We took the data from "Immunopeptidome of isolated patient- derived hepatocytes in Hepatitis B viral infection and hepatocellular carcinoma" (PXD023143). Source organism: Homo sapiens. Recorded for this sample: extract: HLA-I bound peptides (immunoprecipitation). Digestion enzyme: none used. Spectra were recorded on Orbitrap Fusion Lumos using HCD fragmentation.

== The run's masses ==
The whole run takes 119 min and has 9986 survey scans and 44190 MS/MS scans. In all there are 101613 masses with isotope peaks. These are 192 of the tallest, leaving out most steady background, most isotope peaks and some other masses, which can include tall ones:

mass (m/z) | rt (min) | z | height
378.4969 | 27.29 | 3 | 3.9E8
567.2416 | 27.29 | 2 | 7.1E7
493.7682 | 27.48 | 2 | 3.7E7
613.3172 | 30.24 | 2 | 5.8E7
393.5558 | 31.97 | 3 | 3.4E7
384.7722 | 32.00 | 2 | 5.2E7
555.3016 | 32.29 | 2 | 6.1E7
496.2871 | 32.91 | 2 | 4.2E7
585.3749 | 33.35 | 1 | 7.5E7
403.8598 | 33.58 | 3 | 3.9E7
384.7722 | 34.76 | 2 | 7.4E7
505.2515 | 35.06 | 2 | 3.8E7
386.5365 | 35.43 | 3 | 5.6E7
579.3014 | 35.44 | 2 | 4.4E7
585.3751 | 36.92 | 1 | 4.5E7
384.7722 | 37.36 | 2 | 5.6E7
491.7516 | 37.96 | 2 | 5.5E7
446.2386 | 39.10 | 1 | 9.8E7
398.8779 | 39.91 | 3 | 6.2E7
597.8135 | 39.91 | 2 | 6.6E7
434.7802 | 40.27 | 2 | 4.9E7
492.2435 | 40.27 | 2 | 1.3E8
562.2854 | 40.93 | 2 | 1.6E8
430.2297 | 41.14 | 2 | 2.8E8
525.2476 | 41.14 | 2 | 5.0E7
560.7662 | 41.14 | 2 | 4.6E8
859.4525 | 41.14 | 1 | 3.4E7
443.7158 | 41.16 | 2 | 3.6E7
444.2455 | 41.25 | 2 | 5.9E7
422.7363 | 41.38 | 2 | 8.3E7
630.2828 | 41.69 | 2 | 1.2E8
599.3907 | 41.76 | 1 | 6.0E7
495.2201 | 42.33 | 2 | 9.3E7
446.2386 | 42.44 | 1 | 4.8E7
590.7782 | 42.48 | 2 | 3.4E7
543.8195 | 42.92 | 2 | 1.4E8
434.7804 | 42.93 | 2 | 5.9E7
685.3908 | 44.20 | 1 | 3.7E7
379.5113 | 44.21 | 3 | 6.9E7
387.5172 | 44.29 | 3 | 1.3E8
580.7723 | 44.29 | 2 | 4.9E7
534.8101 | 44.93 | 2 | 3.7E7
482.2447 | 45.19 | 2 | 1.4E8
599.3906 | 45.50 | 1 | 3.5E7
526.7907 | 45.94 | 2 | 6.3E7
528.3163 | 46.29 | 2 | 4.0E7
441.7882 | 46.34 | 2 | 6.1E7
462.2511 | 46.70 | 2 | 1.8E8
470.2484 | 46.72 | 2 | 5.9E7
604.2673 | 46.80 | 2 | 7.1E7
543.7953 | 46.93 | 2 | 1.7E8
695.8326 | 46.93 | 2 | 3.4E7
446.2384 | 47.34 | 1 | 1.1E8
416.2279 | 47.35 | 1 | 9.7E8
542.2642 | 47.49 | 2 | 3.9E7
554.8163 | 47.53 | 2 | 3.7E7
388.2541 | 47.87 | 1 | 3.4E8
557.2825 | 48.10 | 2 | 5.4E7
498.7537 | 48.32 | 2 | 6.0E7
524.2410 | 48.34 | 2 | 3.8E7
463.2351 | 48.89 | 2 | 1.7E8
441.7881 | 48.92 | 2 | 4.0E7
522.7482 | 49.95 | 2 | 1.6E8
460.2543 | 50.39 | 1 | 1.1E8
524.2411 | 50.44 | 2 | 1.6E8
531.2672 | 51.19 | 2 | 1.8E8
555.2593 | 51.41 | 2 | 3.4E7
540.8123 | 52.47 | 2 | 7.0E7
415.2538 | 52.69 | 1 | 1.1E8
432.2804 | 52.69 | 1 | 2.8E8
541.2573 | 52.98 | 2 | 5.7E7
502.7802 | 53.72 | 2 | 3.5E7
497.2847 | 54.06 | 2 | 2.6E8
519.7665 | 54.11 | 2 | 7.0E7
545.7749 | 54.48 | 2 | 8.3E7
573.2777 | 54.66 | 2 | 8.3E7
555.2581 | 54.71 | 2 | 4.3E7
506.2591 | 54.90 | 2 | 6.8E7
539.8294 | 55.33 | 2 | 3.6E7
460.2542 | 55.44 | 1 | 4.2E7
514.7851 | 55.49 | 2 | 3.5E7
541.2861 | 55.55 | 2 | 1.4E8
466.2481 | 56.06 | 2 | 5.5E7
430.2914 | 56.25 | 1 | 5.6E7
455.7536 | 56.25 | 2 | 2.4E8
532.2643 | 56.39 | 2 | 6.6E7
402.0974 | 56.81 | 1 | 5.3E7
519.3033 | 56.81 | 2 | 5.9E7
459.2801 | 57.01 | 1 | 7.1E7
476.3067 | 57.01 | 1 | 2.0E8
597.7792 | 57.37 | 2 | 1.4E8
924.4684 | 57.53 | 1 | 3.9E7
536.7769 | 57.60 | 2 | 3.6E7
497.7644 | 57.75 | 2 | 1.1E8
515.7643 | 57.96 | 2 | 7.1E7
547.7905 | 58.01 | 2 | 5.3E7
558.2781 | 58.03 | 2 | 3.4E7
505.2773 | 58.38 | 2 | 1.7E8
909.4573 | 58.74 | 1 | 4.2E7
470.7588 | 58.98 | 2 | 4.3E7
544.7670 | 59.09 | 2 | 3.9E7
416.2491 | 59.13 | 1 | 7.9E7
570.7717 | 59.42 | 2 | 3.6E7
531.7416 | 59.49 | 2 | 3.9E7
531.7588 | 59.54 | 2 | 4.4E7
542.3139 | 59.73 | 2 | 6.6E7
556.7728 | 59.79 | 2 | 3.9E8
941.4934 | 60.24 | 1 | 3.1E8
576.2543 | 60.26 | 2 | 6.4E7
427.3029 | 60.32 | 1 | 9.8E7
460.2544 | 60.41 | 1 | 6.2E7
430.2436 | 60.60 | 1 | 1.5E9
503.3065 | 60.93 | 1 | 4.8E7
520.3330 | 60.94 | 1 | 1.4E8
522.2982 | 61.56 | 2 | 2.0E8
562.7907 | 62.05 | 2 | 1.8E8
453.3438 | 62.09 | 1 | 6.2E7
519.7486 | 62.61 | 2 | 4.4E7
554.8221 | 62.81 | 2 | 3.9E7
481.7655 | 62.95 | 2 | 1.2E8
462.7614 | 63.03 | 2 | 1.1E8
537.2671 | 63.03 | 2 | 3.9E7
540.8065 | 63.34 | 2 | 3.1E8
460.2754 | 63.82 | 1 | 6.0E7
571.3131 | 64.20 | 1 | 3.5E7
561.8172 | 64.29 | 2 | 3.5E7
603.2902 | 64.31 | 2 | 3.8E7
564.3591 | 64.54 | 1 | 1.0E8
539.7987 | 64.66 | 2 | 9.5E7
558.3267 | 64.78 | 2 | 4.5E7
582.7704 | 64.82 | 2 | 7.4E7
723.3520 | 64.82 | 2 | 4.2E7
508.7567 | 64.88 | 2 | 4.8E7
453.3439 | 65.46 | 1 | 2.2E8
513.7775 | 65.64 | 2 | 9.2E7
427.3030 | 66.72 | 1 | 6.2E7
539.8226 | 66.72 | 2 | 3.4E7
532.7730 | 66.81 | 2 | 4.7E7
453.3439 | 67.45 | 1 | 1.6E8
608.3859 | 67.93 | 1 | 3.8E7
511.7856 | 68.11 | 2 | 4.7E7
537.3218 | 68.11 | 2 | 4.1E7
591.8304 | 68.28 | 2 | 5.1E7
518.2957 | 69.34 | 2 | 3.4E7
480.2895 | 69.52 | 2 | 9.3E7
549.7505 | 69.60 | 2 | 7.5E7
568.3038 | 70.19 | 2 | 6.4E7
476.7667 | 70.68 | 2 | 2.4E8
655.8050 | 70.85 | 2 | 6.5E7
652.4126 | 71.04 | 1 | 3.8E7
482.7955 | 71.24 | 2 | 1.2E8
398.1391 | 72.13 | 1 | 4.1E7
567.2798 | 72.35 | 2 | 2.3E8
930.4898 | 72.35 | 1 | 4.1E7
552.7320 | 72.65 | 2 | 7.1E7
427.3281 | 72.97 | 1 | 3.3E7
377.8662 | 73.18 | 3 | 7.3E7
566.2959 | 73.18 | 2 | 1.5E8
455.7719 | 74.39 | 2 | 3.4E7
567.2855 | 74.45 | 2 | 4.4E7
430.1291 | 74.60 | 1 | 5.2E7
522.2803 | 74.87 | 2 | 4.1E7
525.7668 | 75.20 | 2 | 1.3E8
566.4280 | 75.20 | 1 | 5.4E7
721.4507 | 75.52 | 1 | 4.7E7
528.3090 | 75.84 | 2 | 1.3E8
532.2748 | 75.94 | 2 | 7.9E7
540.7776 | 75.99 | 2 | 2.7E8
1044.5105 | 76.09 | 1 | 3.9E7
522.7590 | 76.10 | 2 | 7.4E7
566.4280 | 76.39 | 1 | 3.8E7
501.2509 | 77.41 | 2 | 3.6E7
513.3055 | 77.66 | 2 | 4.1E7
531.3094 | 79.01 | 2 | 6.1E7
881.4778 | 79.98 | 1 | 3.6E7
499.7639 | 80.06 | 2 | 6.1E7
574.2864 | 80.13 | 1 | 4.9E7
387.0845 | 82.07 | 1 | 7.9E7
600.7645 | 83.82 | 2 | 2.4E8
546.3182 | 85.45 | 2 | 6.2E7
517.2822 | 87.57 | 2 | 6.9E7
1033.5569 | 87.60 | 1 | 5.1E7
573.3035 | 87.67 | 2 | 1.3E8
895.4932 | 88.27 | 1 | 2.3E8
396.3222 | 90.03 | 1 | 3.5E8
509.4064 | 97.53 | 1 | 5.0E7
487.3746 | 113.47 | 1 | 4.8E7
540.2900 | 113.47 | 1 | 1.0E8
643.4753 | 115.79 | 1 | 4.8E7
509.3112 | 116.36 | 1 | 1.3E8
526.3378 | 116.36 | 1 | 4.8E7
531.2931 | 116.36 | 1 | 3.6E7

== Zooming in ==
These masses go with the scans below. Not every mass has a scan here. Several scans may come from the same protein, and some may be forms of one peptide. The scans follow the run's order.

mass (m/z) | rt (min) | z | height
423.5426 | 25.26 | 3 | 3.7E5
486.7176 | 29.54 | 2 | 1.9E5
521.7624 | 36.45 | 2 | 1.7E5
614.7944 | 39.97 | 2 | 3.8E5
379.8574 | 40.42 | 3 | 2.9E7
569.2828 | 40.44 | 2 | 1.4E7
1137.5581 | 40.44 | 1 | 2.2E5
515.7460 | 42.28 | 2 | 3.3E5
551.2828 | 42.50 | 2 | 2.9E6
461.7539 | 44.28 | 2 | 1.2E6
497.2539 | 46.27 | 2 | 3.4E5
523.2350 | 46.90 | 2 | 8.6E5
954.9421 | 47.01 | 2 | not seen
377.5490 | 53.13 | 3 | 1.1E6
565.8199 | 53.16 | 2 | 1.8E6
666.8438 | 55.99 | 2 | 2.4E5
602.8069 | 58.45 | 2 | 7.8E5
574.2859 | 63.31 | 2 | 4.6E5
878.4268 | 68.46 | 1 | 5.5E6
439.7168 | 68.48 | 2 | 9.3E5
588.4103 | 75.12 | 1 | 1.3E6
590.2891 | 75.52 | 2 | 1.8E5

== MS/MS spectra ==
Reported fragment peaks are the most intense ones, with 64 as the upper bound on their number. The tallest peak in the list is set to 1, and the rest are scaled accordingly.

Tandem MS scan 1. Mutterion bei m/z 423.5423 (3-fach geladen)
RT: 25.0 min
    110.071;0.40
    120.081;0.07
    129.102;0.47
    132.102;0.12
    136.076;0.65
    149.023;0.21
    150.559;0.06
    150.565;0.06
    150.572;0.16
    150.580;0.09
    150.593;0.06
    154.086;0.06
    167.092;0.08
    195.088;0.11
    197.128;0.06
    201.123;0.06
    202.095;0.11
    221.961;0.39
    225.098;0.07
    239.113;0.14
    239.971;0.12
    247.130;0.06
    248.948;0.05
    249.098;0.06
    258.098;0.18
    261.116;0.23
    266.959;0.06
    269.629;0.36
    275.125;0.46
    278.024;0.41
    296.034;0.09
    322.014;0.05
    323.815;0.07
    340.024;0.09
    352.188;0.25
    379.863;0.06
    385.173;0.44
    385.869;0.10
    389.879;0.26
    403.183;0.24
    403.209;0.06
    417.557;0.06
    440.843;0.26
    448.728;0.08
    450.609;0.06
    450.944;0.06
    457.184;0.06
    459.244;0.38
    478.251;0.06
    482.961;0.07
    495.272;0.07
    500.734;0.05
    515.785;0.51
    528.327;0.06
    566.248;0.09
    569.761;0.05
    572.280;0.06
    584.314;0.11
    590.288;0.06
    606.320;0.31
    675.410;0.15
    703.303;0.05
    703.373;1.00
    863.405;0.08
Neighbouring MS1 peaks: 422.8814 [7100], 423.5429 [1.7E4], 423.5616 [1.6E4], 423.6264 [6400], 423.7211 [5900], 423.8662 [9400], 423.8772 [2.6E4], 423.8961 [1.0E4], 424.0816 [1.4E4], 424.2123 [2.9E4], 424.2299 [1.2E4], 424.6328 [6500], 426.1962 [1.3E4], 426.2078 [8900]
Proposed sequence: HHQYPSRSSGL
Certainty: high
Source protein: Androgen-induced gene 1 protein (AIG1, Q9NVV5)
Fragment ions: immonium H 110.071, y(1) 132.102, immonium Y 136.076, b(3)++ 202.095, a(2) 247.130, b(2) 275.125, y(7)++ 352.188, b(3)-H2O 385.173, b(3) 403.183, b(4) 566.248, internal PSRSSG 572.280, y(6) 606.320, y(7) 703.373

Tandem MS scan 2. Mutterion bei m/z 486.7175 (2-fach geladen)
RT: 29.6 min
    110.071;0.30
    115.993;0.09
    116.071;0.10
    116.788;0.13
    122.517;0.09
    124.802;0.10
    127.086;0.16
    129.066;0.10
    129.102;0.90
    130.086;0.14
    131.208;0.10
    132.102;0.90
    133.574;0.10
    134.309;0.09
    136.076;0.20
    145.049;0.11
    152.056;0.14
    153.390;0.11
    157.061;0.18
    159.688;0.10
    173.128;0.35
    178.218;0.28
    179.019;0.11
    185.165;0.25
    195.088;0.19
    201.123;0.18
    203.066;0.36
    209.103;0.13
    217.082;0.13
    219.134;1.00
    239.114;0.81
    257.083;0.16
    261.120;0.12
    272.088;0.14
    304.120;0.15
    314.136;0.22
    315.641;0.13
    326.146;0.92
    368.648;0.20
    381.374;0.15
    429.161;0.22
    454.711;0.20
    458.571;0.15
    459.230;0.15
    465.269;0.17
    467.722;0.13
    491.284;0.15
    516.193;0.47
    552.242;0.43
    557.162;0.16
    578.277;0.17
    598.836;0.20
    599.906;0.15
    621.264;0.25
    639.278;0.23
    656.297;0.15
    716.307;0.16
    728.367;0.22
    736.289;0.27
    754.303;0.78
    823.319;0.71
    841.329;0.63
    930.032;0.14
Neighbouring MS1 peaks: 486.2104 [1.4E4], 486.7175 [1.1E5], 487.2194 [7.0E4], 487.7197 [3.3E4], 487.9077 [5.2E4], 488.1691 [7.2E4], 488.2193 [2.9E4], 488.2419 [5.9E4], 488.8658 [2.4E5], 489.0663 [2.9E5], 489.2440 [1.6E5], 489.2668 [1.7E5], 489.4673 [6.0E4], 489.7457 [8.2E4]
Proposed sequence: THSPESDSI
Certainty: very high
Source protein: Low affinity immunoglobulin gamma Fc region receptor II-b (FCGR2B, P31994) (or a close relative)
Fragment ions: immonium H 110.071, y(1) 132.102, y(2)-H2O 201.123, internal SD 203.066, internal ES 217.082, y(2) 219.134, b(2) 239.114, internal SPE 314.136, b(3) 326.146, b(7)-H2O++ 368.648, internal PESD 429.161, internal PESDS 516.193, b(5) 552.242, b(6)-H2O 621.264, b(6) 639.278, y(7)-H2O 716.307, b(7)-H2O 736.289, b(7) 754.303, b(8)-H2O 823.319, b(8) 841.329

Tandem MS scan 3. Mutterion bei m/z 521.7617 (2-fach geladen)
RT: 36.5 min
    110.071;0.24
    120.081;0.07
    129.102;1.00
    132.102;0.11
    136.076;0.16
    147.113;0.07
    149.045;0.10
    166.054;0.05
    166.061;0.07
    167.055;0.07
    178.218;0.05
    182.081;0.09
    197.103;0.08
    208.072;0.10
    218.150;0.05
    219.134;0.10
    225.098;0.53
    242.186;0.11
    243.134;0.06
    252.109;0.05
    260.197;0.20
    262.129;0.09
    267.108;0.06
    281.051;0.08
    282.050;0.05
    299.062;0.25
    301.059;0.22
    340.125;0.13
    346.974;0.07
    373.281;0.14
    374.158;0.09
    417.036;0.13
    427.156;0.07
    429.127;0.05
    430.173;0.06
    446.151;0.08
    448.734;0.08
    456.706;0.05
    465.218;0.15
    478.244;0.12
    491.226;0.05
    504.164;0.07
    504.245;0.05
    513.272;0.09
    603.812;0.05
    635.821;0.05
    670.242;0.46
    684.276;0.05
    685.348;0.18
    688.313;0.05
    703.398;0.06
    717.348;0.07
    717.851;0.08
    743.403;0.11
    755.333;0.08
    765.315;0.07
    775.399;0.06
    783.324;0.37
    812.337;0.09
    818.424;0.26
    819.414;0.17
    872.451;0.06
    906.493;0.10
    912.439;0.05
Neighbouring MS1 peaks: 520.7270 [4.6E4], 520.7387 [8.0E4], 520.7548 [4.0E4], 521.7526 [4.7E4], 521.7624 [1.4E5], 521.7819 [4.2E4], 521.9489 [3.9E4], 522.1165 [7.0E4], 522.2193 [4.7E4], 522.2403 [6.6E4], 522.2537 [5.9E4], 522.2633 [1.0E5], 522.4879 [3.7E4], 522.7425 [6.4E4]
Proposed sequence: SHDSQDLKI
Certainty: very high
Source protein: Carboxyl-terminal PDZ ligand of neuronal nitric oxide synthase protein (NOS1AP, O75052)
Fragment ions: immonium H 110.071, y(1) 132.102, a(2) 197.103, b(2) 225.098, y(2)-H2O 242.186, y(2) 260.197, b(3) 340.125, y(3) 373.281, b(4) 427.156, internal DSQD 446.151, y(8)++ 478.244, b(6) 670.242, y(6) 703.398, a(7) 755.333, b(7)-H2O 765.315, b(7) 783.324, y(7) 818.424

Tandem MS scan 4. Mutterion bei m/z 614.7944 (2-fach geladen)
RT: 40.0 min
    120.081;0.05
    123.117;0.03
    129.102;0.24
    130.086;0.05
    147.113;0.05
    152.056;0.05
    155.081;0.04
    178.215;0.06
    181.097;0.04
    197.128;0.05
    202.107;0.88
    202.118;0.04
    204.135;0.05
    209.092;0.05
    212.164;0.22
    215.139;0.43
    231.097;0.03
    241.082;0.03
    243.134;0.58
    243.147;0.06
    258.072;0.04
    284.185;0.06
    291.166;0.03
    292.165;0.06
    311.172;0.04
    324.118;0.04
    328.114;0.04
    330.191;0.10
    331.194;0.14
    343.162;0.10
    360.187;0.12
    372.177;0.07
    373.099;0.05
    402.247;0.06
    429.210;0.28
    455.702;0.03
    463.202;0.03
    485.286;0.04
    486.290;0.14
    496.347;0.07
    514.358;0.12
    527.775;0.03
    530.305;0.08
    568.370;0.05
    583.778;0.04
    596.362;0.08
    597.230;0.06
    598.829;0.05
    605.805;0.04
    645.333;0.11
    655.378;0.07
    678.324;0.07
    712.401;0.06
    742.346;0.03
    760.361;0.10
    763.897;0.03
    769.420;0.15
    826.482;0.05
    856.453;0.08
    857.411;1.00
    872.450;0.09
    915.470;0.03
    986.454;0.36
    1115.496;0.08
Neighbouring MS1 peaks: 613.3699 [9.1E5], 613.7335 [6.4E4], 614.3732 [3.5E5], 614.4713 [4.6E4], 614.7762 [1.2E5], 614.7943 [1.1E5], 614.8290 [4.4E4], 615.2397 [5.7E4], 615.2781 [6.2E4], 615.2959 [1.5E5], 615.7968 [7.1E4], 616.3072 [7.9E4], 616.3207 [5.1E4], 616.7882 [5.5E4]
Proposed sequence: LEEPDDQNRI
Certainty: very high
Source protein: Low affinity immunoglobulin gamma Fc region receptor II-b (FCGR2B, P31994)
Fragment ions: a(2) 215.139, b(2) 243.134, internal PDD 328.114, b(3) 372.177, y(3) 402.247, y(7)++ 429.210, y(4) 530.305, y(5) 645.333, y(6)-H2O 742.346, y(6) 760.361, y(7) 857.411, y(8) 986.454, y(9) 1115.496

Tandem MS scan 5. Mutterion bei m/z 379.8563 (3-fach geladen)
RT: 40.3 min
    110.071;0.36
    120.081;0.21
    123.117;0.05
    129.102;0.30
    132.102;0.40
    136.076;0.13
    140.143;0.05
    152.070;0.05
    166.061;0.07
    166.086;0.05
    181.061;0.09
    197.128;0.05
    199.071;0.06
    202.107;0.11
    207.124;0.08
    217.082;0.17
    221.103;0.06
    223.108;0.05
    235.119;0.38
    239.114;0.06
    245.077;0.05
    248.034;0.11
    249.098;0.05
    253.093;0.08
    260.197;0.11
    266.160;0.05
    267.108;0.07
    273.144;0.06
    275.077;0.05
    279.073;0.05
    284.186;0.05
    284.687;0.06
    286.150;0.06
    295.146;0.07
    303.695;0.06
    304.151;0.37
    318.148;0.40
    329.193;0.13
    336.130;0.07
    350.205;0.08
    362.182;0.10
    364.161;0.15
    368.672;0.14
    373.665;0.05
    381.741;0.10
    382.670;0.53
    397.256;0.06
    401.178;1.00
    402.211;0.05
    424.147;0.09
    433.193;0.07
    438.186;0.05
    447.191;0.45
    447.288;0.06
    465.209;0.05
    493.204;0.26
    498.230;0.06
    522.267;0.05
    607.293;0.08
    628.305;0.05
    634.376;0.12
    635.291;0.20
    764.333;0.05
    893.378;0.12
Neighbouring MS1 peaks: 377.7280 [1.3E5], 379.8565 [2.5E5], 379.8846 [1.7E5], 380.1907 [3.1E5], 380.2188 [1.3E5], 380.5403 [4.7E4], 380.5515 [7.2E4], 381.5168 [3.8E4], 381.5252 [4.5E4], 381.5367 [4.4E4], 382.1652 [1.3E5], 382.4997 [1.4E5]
Proposed sequence: ERDPHEEIL
Certainty: very high
Source protein: Centrin-3 (CETN3, O15182)
Fragment ions: immonium H 110.071, y(1) 132.102, internal PH-CO 207.124, internal PH 235.119, internal HE-CO 239.114, internal HE-H2O 249.098, internal HE 267.108, b(2) 286.150, b(5)++ 318.148, internal PHE 364.161, b(6)-H2O++ 373.665, b(6)++ 382.670, b(3) 401.178, b(7)-H2O++ 438.186, b(7)++ 447.191, internal PHEE 493.204, b(4) 498.230, a(5) 607.293, b(5) 635.291, b(6) 764.333, b(7) 893.378

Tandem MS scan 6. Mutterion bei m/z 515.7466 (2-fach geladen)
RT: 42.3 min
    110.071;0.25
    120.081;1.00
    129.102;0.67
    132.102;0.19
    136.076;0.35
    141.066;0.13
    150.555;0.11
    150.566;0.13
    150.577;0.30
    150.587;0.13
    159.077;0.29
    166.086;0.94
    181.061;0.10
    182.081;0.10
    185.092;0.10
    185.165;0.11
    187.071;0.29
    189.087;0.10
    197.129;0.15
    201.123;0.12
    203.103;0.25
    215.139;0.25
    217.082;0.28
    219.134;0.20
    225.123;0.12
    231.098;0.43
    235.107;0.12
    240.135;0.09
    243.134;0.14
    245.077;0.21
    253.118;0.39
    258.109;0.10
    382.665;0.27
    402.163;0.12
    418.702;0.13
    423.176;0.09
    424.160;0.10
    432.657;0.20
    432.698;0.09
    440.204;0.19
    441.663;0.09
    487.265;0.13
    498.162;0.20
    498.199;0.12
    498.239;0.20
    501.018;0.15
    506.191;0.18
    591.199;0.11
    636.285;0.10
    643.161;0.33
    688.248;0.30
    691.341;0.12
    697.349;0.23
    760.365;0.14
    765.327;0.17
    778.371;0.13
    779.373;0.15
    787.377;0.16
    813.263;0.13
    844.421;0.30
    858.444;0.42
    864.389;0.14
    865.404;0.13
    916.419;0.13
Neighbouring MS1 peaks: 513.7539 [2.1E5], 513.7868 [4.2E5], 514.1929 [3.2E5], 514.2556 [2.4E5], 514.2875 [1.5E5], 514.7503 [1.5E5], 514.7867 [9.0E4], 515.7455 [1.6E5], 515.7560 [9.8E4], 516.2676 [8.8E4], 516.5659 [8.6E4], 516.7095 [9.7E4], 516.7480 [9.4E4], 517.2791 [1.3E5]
Proposed sequence: GEFKQTSSF
Certainty: high
Source protein: Junctional adhesion molecule A (F11R, Q9Y624)
Fragment ions: immonium F 120.081, a(2) 159.077, y(1) 166.086, b(2) 187.071, y(2)-H2O 235.107, y(2) 253.118, b(6) 691.341, y(6) 697.349, b(7)-H2O 760.365, b(7) 778.371, y(7) 844.421, b(8) 865.404

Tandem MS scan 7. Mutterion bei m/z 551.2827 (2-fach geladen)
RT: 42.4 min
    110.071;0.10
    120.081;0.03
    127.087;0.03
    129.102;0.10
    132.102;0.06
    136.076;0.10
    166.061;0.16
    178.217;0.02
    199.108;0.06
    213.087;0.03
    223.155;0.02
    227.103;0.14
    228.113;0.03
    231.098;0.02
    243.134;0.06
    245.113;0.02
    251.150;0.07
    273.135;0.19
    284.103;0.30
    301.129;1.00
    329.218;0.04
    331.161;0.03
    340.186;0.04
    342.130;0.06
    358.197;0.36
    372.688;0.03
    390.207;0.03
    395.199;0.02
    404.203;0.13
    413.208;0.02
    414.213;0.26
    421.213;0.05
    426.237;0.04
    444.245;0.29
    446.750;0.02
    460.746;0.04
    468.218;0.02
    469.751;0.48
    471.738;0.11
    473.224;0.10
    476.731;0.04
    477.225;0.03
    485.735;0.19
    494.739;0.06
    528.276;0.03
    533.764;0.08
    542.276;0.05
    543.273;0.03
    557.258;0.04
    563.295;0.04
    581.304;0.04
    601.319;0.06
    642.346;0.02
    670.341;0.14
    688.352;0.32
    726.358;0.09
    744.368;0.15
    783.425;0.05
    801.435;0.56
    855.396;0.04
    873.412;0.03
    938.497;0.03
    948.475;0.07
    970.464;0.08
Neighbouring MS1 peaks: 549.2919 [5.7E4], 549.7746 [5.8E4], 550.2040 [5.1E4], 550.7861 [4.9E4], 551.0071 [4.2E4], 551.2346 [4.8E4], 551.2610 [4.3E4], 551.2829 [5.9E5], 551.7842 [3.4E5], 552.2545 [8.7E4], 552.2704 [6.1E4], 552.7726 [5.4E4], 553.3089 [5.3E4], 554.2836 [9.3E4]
Proposed sequence: YHLSKDPEI
Certainty: very high
Source protein: Sterol 26-hydroxylase, mitochondrial (CYP27A1, Q02318)
Fragment ions: immonium H 110.071, y(1) 132.102, immonium Y 136.076, internal PE-CO 199.108, internal DP 213.087, internal HL-CO 223.155, internal PE 227.103, y(2)-H2O 243.134, internal HL 251.150, a(2) 273.135, b(2) 301.129, internal LSK 329.218, internal SKD 331.161, y(3)-H2O 340.186, internal DPE 342.130, y(3) 358.197, b(6)++ 372.688, b(3) 414.213, b(7)++ 421.213, internal LSKD 444.245, y(8)-H2O++ 460.746, y(8)++ 469.751, y(4) 473.224, b(8)-H2O++ 476.731, b(8)-NH3++ 477.225, b(8)++ 485.735, precursor-H2O++ 542.276, y(5) 601.319, y(6)-H2O 670.341, y(6) 688.352, b(6)-H2O 726.358, b(6) 744.368, y(7)-H2O 783.425, y(7) 801.435, y(8) 938.497, b(8) 970.464

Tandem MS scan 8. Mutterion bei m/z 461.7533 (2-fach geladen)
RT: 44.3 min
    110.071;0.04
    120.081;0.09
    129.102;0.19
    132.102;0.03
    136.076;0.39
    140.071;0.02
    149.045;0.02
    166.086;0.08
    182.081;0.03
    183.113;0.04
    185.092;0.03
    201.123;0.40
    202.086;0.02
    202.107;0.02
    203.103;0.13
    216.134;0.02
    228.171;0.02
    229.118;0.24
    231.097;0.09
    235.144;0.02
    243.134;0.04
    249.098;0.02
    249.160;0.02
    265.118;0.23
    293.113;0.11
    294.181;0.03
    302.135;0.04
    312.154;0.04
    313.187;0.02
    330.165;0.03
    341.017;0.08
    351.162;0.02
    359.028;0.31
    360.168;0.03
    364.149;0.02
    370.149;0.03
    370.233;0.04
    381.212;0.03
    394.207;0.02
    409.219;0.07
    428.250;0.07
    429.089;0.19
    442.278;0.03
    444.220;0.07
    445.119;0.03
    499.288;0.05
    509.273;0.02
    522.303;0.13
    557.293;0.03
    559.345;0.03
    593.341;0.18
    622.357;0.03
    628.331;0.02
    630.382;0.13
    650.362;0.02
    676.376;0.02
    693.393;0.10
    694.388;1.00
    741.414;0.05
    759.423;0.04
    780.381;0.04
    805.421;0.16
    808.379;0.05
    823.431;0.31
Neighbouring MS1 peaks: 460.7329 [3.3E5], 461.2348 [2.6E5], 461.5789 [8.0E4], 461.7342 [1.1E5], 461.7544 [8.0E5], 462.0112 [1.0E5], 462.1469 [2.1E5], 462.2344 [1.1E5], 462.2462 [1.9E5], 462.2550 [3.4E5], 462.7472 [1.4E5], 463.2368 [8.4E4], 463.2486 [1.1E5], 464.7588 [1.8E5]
Proposed sequence: VETALRAY
Certainty: very high
Source protein: F-actin-capping protein subunit alpha-2 (CAPZA2, P47755)
Fragment ions: immonium Y 136.076, y(1) 182.081, a(2) 201.123, internal ET-CO 203.103, b(2) 229.118, internal ET 231.097, internal ETA 302.135, b(3)-H2O 312.154, b(3) 330.165, y(3) 409.219, internal TALR 442.278, y(4) 522.303, y(5) 593.341, y(6)-H2O 676.376, y(6) 694.388, y(7)-H2O 805.421, y(7) 823.431

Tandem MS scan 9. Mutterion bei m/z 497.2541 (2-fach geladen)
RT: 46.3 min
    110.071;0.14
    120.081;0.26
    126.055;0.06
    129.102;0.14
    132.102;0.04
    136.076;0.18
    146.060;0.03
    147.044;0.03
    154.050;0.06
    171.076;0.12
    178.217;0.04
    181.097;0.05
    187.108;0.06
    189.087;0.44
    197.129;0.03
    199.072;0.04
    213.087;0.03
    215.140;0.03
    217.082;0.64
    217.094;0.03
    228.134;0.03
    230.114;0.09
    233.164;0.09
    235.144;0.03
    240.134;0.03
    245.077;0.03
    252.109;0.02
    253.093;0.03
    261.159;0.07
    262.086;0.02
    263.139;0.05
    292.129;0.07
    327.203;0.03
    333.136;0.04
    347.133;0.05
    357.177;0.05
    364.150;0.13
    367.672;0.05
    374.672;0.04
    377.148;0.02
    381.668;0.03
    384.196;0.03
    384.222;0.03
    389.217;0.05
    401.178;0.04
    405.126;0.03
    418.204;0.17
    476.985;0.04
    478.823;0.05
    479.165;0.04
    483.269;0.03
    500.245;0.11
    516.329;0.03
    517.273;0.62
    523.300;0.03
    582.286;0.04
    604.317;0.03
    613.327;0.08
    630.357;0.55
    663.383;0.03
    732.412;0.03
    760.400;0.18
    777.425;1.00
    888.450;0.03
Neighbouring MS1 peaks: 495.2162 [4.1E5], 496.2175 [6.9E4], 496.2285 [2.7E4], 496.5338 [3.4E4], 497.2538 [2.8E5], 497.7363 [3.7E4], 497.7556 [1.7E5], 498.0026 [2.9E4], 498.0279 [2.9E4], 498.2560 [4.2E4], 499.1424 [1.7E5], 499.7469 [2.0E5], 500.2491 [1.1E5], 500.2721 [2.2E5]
Proposed sequence: SEFLVREN
Certainty: very high
Source protein: Transcriptional regulator protein Pur-beta (PURB, Q96QR8) (or a close relative)
Fragment ions: immonium F 120.081, a(2) 189.087, b(2)-H2O 199.072, b(2) 217.082, internal FL-CO 233.164, y(2)-NH3 245.077, internal FL 261.159, b(3) 364.150, y(6)++ 389.217, y(3)-NH3 401.178, y(3) 418.204, y(4)-NH3 500.245, internal FLVR 516.329, y(4) 517.273, y(5)-NH3 613.327, y(5) 630.357, y(6)-NH3 760.400, y(6) 777.425, y(7)-H2O 888.450

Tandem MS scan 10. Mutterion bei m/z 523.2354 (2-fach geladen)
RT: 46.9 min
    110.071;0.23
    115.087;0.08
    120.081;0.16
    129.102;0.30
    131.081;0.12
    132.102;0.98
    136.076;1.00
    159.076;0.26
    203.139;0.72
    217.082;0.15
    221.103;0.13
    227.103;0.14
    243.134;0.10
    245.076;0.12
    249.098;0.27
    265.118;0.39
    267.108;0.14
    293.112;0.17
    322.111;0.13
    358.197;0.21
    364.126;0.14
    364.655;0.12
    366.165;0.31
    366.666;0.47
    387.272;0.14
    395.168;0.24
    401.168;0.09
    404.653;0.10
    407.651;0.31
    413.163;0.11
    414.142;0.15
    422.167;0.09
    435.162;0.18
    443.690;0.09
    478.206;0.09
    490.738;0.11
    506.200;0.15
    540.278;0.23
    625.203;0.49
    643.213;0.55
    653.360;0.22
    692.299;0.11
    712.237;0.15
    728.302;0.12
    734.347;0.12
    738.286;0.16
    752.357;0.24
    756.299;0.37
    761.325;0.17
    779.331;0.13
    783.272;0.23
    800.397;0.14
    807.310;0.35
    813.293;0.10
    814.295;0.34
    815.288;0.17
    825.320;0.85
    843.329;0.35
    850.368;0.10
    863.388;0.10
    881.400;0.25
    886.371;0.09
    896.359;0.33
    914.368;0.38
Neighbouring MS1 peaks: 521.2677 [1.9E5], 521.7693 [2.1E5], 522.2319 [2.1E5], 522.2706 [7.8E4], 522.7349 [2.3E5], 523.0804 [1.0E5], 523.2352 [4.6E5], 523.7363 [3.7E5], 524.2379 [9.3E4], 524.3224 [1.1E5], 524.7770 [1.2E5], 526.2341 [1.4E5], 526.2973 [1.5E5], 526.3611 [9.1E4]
Proposed sequence: EHM(ox)NDLSAL
Certainty: very high
Source protein: TBC1 domain family member 8 (TBC1D8, O95759)
Fragment ions: immonium H 110.071, internal SA-CO 131.081, y(1) 132.102, internal SA 159.076, y(2) 203.139, b(2)-H2O 249.098, b(2) 267.108, b(5)++ 322.111, b(7)-H2O++ 413.163, b(3) 414.142, b(7)++ 422.167, b(5)-H2O 625.203, b(5) 643.213, b(6)-CH4SO 692.299, a(6) 728.302, b(6)-H2O 738.286, b(6) 756.299, b(7)-CH4SO 779.331, b(7)-H2O 825.320, b(7) 843.329, b(8)-CH4SO 850.368, a(8) 886.371, b(8)-H2O 896.359, b(8) 914.368

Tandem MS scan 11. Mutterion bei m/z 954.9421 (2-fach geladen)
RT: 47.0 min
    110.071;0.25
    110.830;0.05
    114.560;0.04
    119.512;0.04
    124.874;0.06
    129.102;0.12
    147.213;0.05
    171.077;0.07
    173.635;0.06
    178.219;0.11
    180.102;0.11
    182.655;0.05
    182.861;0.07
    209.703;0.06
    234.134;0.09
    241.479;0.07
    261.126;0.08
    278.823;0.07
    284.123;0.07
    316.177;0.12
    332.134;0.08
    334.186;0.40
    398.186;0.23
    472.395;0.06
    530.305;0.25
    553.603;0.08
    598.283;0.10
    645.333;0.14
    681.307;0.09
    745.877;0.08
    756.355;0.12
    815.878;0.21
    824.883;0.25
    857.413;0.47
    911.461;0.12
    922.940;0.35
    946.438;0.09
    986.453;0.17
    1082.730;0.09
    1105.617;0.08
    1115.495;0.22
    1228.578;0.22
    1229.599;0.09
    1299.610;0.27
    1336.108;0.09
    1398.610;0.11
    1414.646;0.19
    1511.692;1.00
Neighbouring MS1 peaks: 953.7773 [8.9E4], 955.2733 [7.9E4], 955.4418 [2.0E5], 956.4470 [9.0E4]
Compared with scan 4, the neutral mass is about 680.30 Da heavier. Recurring here: that scan's y(4), y(5), y(7), y(8) and y(9).
Proposed sequence: LM(ox)HPDALEEPDDQNRI
Certainty: very high
Source protein: Low affinity immunoglobulin gamma Fc region receptor II-b (FCGR2B, P31994)
Fragment ions: immonium H 110.071, b(2) 261.126, internal PDA 284.123, b(3)-CH4SO 334.186, b(3) 398.186, y(4) 530.305, y(5) 645.333, b(6) 681.307, y(13)++ 756.355, y(14)-H2O++ 815.878, y(14)++ 824.883, y(7) 857.413, precursor-CH4SO++ 922.940, precursor-NH3++ 946.438, y(8) 986.453, y(9) 1115.495, y(10) 1228.578, y(11) 1299.610, y(12) 1414.646, y(13) 1511.692

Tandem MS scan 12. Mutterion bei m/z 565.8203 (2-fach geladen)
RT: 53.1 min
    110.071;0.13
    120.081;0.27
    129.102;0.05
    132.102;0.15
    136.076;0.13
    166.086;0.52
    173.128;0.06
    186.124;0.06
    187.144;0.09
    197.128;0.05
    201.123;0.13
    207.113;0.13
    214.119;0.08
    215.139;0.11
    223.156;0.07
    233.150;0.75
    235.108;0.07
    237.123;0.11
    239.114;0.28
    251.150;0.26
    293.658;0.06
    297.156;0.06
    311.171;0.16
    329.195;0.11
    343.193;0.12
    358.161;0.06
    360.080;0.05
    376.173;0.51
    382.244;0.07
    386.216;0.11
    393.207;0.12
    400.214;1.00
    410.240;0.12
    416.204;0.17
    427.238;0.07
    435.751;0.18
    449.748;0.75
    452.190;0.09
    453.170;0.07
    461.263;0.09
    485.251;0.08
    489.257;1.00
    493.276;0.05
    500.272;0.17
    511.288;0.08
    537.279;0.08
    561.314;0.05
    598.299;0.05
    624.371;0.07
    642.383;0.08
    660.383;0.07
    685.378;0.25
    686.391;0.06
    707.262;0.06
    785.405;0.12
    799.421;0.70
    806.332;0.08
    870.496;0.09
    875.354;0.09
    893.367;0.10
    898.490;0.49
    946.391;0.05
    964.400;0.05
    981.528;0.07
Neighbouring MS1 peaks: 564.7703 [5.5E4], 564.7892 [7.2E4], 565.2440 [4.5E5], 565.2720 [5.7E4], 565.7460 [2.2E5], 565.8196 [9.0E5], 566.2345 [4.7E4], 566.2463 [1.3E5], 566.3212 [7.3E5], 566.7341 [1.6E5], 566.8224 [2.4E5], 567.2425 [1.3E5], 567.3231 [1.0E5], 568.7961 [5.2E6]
Proposed sequence: THHIPVNVTL
Certainty: very high
Source protein: Adhesion G protein-coupled receptor A3 (ADGRA3, Q8IWK6)
Fragment ions: immonium H 110.071, y(1) 132.102, internal VT-CO 173.128, internal VN-CO 186.124, internal PV 197.128, internal VT 201.123, internal VN 214.119, y(2)-H2O 215.139, internal HI-CO 223.156, y(2) 233.150, b(2) 239.114, internal HI 251.150, b(5)++ 293.658, internal PVN 311.171, b(6)++ 343.193, b(3)-H2O 358.161, b(3) 376.173, b(7)++ 400.214, internal PVNV 410.240, b(8)++ 449.748, a(4) 461.263, b(4) 489.257, b(9)++ 500.272, internal PVNVT 511.288, y(6)-H2O 624.371, y(6) 642.383, b(6) 685.378, b(7) 799.421, a(8) 870.496, b(8) 898.490, b(9)-H2O 981.528

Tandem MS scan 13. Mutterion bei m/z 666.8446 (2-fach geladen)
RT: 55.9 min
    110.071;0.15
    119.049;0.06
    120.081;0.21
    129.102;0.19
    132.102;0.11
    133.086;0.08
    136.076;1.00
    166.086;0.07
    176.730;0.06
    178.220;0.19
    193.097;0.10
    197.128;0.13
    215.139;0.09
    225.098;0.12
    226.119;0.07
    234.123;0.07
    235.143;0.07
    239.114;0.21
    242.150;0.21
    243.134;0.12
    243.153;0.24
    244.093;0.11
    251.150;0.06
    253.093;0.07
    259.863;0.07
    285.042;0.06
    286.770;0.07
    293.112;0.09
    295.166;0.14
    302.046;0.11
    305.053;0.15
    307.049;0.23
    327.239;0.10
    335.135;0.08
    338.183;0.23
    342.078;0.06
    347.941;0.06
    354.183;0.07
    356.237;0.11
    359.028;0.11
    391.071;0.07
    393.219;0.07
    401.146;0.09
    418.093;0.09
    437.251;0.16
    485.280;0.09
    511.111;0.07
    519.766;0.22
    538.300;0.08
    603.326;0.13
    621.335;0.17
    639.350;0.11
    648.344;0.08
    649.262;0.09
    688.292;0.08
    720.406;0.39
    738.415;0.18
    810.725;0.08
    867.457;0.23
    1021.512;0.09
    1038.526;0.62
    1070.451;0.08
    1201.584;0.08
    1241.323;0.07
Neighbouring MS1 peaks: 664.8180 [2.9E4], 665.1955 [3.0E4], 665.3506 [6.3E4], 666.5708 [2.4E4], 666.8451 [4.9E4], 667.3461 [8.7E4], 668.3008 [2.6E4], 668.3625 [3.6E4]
Proposed sequence: THVVTTVENGYL
Certainty: very high
Source protein: Immediate early response gene 5-like protein (IER5L, Q5T953)
Fragment ions: immonium H 110.071, y(1) 132.102, immonium Y 136.076, b(2) 239.114, internal EN 244.093, y(2) 295.166, internal NGY 335.135, b(3) 338.183, b(4) 437.251, b(10)++ 519.766, b(5) 538.300, b(6)-H2O 621.335, b(6) 639.350, b(7)-H2O 720.406, b(7) 738.415, b(8) 867.457, b(10) 1038.526, b(11) 1201.584

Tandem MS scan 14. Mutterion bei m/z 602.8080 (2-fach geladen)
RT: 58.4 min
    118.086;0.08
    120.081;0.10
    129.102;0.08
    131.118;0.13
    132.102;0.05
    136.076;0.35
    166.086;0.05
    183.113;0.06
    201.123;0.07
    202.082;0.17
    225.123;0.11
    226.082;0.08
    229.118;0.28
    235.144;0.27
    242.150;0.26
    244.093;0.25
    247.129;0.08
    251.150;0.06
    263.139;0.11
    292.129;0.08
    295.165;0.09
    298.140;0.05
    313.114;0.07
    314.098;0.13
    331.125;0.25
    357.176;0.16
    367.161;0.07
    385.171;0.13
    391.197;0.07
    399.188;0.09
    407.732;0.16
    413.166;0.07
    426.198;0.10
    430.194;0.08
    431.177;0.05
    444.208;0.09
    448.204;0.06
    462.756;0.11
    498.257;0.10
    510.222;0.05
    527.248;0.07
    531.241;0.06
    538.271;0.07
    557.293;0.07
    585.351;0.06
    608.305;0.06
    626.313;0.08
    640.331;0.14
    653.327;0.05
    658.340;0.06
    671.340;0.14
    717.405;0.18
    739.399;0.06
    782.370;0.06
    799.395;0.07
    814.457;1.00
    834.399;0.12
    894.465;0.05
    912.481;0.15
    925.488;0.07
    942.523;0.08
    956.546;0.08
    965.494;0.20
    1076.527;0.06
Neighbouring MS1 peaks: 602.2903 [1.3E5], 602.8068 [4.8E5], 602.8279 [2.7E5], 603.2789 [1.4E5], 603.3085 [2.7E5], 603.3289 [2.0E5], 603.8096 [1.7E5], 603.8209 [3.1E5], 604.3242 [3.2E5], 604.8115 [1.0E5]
Proposed sequence: IQDSLTVSNEV
Certainty: very high
Source protein: F-actin-capping protein subunit alpha-2 (CAPZA2, P47755)
Fragment ions: y(1) 118.086, b(2)-NH3 225.123, y(2)-H2O 229.118, b(2) 242.150, y(2) 247.129, internal QDS-H2O 313.114, internal QDS 331.125, b(3) 357.176, b(4)-H2O 426.198, y(4)-H2O 430.194, y(4)-NH3 431.177, b(4) 444.208, y(4) 448.204, b(5) 557.293, b(6)-H2O 640.331, b(6) 658.340, b(7)-H2O 739.399

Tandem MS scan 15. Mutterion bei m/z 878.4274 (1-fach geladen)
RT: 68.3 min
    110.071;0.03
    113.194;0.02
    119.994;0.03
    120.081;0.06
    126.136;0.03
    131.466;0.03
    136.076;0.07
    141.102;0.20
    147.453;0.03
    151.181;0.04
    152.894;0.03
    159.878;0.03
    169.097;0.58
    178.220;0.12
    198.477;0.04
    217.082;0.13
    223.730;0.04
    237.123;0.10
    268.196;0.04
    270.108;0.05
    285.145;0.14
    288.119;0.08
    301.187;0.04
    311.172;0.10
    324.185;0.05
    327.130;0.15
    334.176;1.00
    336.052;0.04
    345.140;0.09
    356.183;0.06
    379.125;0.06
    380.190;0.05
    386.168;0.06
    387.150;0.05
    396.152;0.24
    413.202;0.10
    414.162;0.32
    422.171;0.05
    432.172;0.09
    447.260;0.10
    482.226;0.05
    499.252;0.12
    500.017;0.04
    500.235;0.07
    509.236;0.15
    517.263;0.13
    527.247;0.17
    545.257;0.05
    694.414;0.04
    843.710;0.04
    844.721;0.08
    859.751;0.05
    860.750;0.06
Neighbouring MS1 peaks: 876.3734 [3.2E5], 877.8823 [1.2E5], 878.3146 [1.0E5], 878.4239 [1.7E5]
Proposed sequence: SEAGSLPAF
Certainty: very high
Source protein: Endothelial PAS domain-containing protein 1 (EPAS1, Q99814)
Fragment ions: immonium F 120.081, internal PA-CO 141.102, internal PA 169.097, b(2) 217.082, y(2) 237.123, b(3) 288.119, b(4)-H2O 327.130, y(3) 334.176, b(4) 345.140, b(5)-H2O 414.162, b(5) 432.172, y(4) 447.260, a(6) 517.263, b(6)-H2O 527.247, b(6) 545.257

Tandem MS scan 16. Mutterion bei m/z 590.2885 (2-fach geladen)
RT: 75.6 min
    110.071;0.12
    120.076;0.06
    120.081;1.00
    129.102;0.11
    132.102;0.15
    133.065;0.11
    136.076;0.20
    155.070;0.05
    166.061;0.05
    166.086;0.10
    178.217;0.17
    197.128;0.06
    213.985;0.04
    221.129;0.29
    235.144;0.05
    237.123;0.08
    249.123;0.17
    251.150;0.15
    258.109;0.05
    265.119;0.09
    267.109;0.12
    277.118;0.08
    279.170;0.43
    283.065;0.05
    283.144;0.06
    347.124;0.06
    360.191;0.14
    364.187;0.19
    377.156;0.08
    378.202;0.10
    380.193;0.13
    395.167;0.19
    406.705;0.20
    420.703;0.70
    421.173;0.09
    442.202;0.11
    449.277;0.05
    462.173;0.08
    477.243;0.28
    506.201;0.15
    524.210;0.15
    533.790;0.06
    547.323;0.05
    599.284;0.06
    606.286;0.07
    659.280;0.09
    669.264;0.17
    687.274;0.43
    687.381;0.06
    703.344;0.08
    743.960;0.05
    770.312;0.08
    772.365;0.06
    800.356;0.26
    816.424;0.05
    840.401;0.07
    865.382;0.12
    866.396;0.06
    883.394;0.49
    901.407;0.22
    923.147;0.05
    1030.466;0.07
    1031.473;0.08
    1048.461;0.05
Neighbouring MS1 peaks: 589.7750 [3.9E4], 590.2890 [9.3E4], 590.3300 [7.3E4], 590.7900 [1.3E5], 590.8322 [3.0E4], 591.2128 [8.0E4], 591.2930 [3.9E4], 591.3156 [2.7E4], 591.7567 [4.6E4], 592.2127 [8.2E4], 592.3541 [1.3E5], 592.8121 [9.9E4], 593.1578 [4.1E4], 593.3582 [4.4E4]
Proposed sequence: EHQEYITFL
Certainty: very high
Source protein: Complement component 1 Q subcomponent-binding protein, mitochondrial (C1QBP, Q07021)
Fragment ions: immonium H 110.071, immonium F 120.081, y(1) 132.102, immonium Y 136.076, internal TF-CO 221.129, internal TF 249.123, internal QE 258.109, b(2) 267.109, y(2) 279.170, internal YIT-H2O 360.191, b(3)-H2O 377.156, internal YIT 378.202, b(3) 395.167, internal QEY 421.173, b(7)-H2O++ 442.202, b(4)-H2O 506.201, b(4) 524.210, a(5) 659.280, b(5)-H2O 669.264, b(5) 687.274, a(6) 772.365, b(6) 800.356, b(7)-H2O 883.394, b(7) 901.407, b(8)-H2O 1030.466, b(8)-H2O isotope 1031.473

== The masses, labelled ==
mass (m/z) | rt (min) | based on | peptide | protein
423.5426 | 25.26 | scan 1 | HHQYPSRSSGL | AIG1
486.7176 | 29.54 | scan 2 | THSPESDSI | FCGR2B (or a close relative)
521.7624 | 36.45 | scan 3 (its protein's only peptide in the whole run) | SHDSQDLKI | NOS1AP (rests on one peptide)
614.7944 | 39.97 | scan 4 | LEEPDDQNRI | FCGR2B
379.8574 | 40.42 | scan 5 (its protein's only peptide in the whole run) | ERDPHEEIL | CETN3 (rests on one peptide)
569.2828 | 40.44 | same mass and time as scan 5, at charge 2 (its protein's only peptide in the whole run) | ERDPHEEIL | CETN3 (rests on one peptide)
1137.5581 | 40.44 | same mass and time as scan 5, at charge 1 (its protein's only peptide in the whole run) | ERDPHEEIL | CETN3 (rests on one peptide)
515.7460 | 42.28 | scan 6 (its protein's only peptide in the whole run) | GEFKQTSSF | F11R (rests on one peptide)
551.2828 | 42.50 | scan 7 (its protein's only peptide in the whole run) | YHLSKDPEI | CYP27A1 (rests on one peptide)
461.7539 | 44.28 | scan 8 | VETALRAY | CAPZA2
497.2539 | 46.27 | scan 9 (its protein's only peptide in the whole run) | SEFLVREN | PURB (or a close relative) (rests on one peptide)
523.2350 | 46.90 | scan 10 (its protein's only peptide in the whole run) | EHM(ox)NDLSAL | TBC1D8 (rests on one peptide)
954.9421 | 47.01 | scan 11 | LM(ox)HPDALEEPDDQNRI | FCGR2B
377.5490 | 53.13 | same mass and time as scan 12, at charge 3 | THHIPVNVTL | ADGRA3
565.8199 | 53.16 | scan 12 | THHIPVNVTL | ADGRA3
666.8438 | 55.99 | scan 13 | THVVTTVENGYL | IER5L
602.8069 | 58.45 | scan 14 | IQDSLTVSNEV | CAPZA2
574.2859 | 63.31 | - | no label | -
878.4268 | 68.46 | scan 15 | SEAGSLPAF | EPAS1
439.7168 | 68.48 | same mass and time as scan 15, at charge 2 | SEAGSLPAF | EPAS1
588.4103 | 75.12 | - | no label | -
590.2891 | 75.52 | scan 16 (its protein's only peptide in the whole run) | EHQEYITFL | C1QBP (rests on one peptide)

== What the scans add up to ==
- Scans 2, 4 and 11: 3 peptides of Low affinity immunoglobulin gamma Fc region receptor II-b (FCGR2B, P31994). These scans cover residues 74-82 and 295-310 of its 310 residues. 1 of the peptides could also come from a close relative.
- Scans 8 and 14: 2 peptides of F-actin-capping protein subunit alpha-2 (CAPZA2, P47755). These scans cover residues 124-131 and 212-222 of its 286 residues.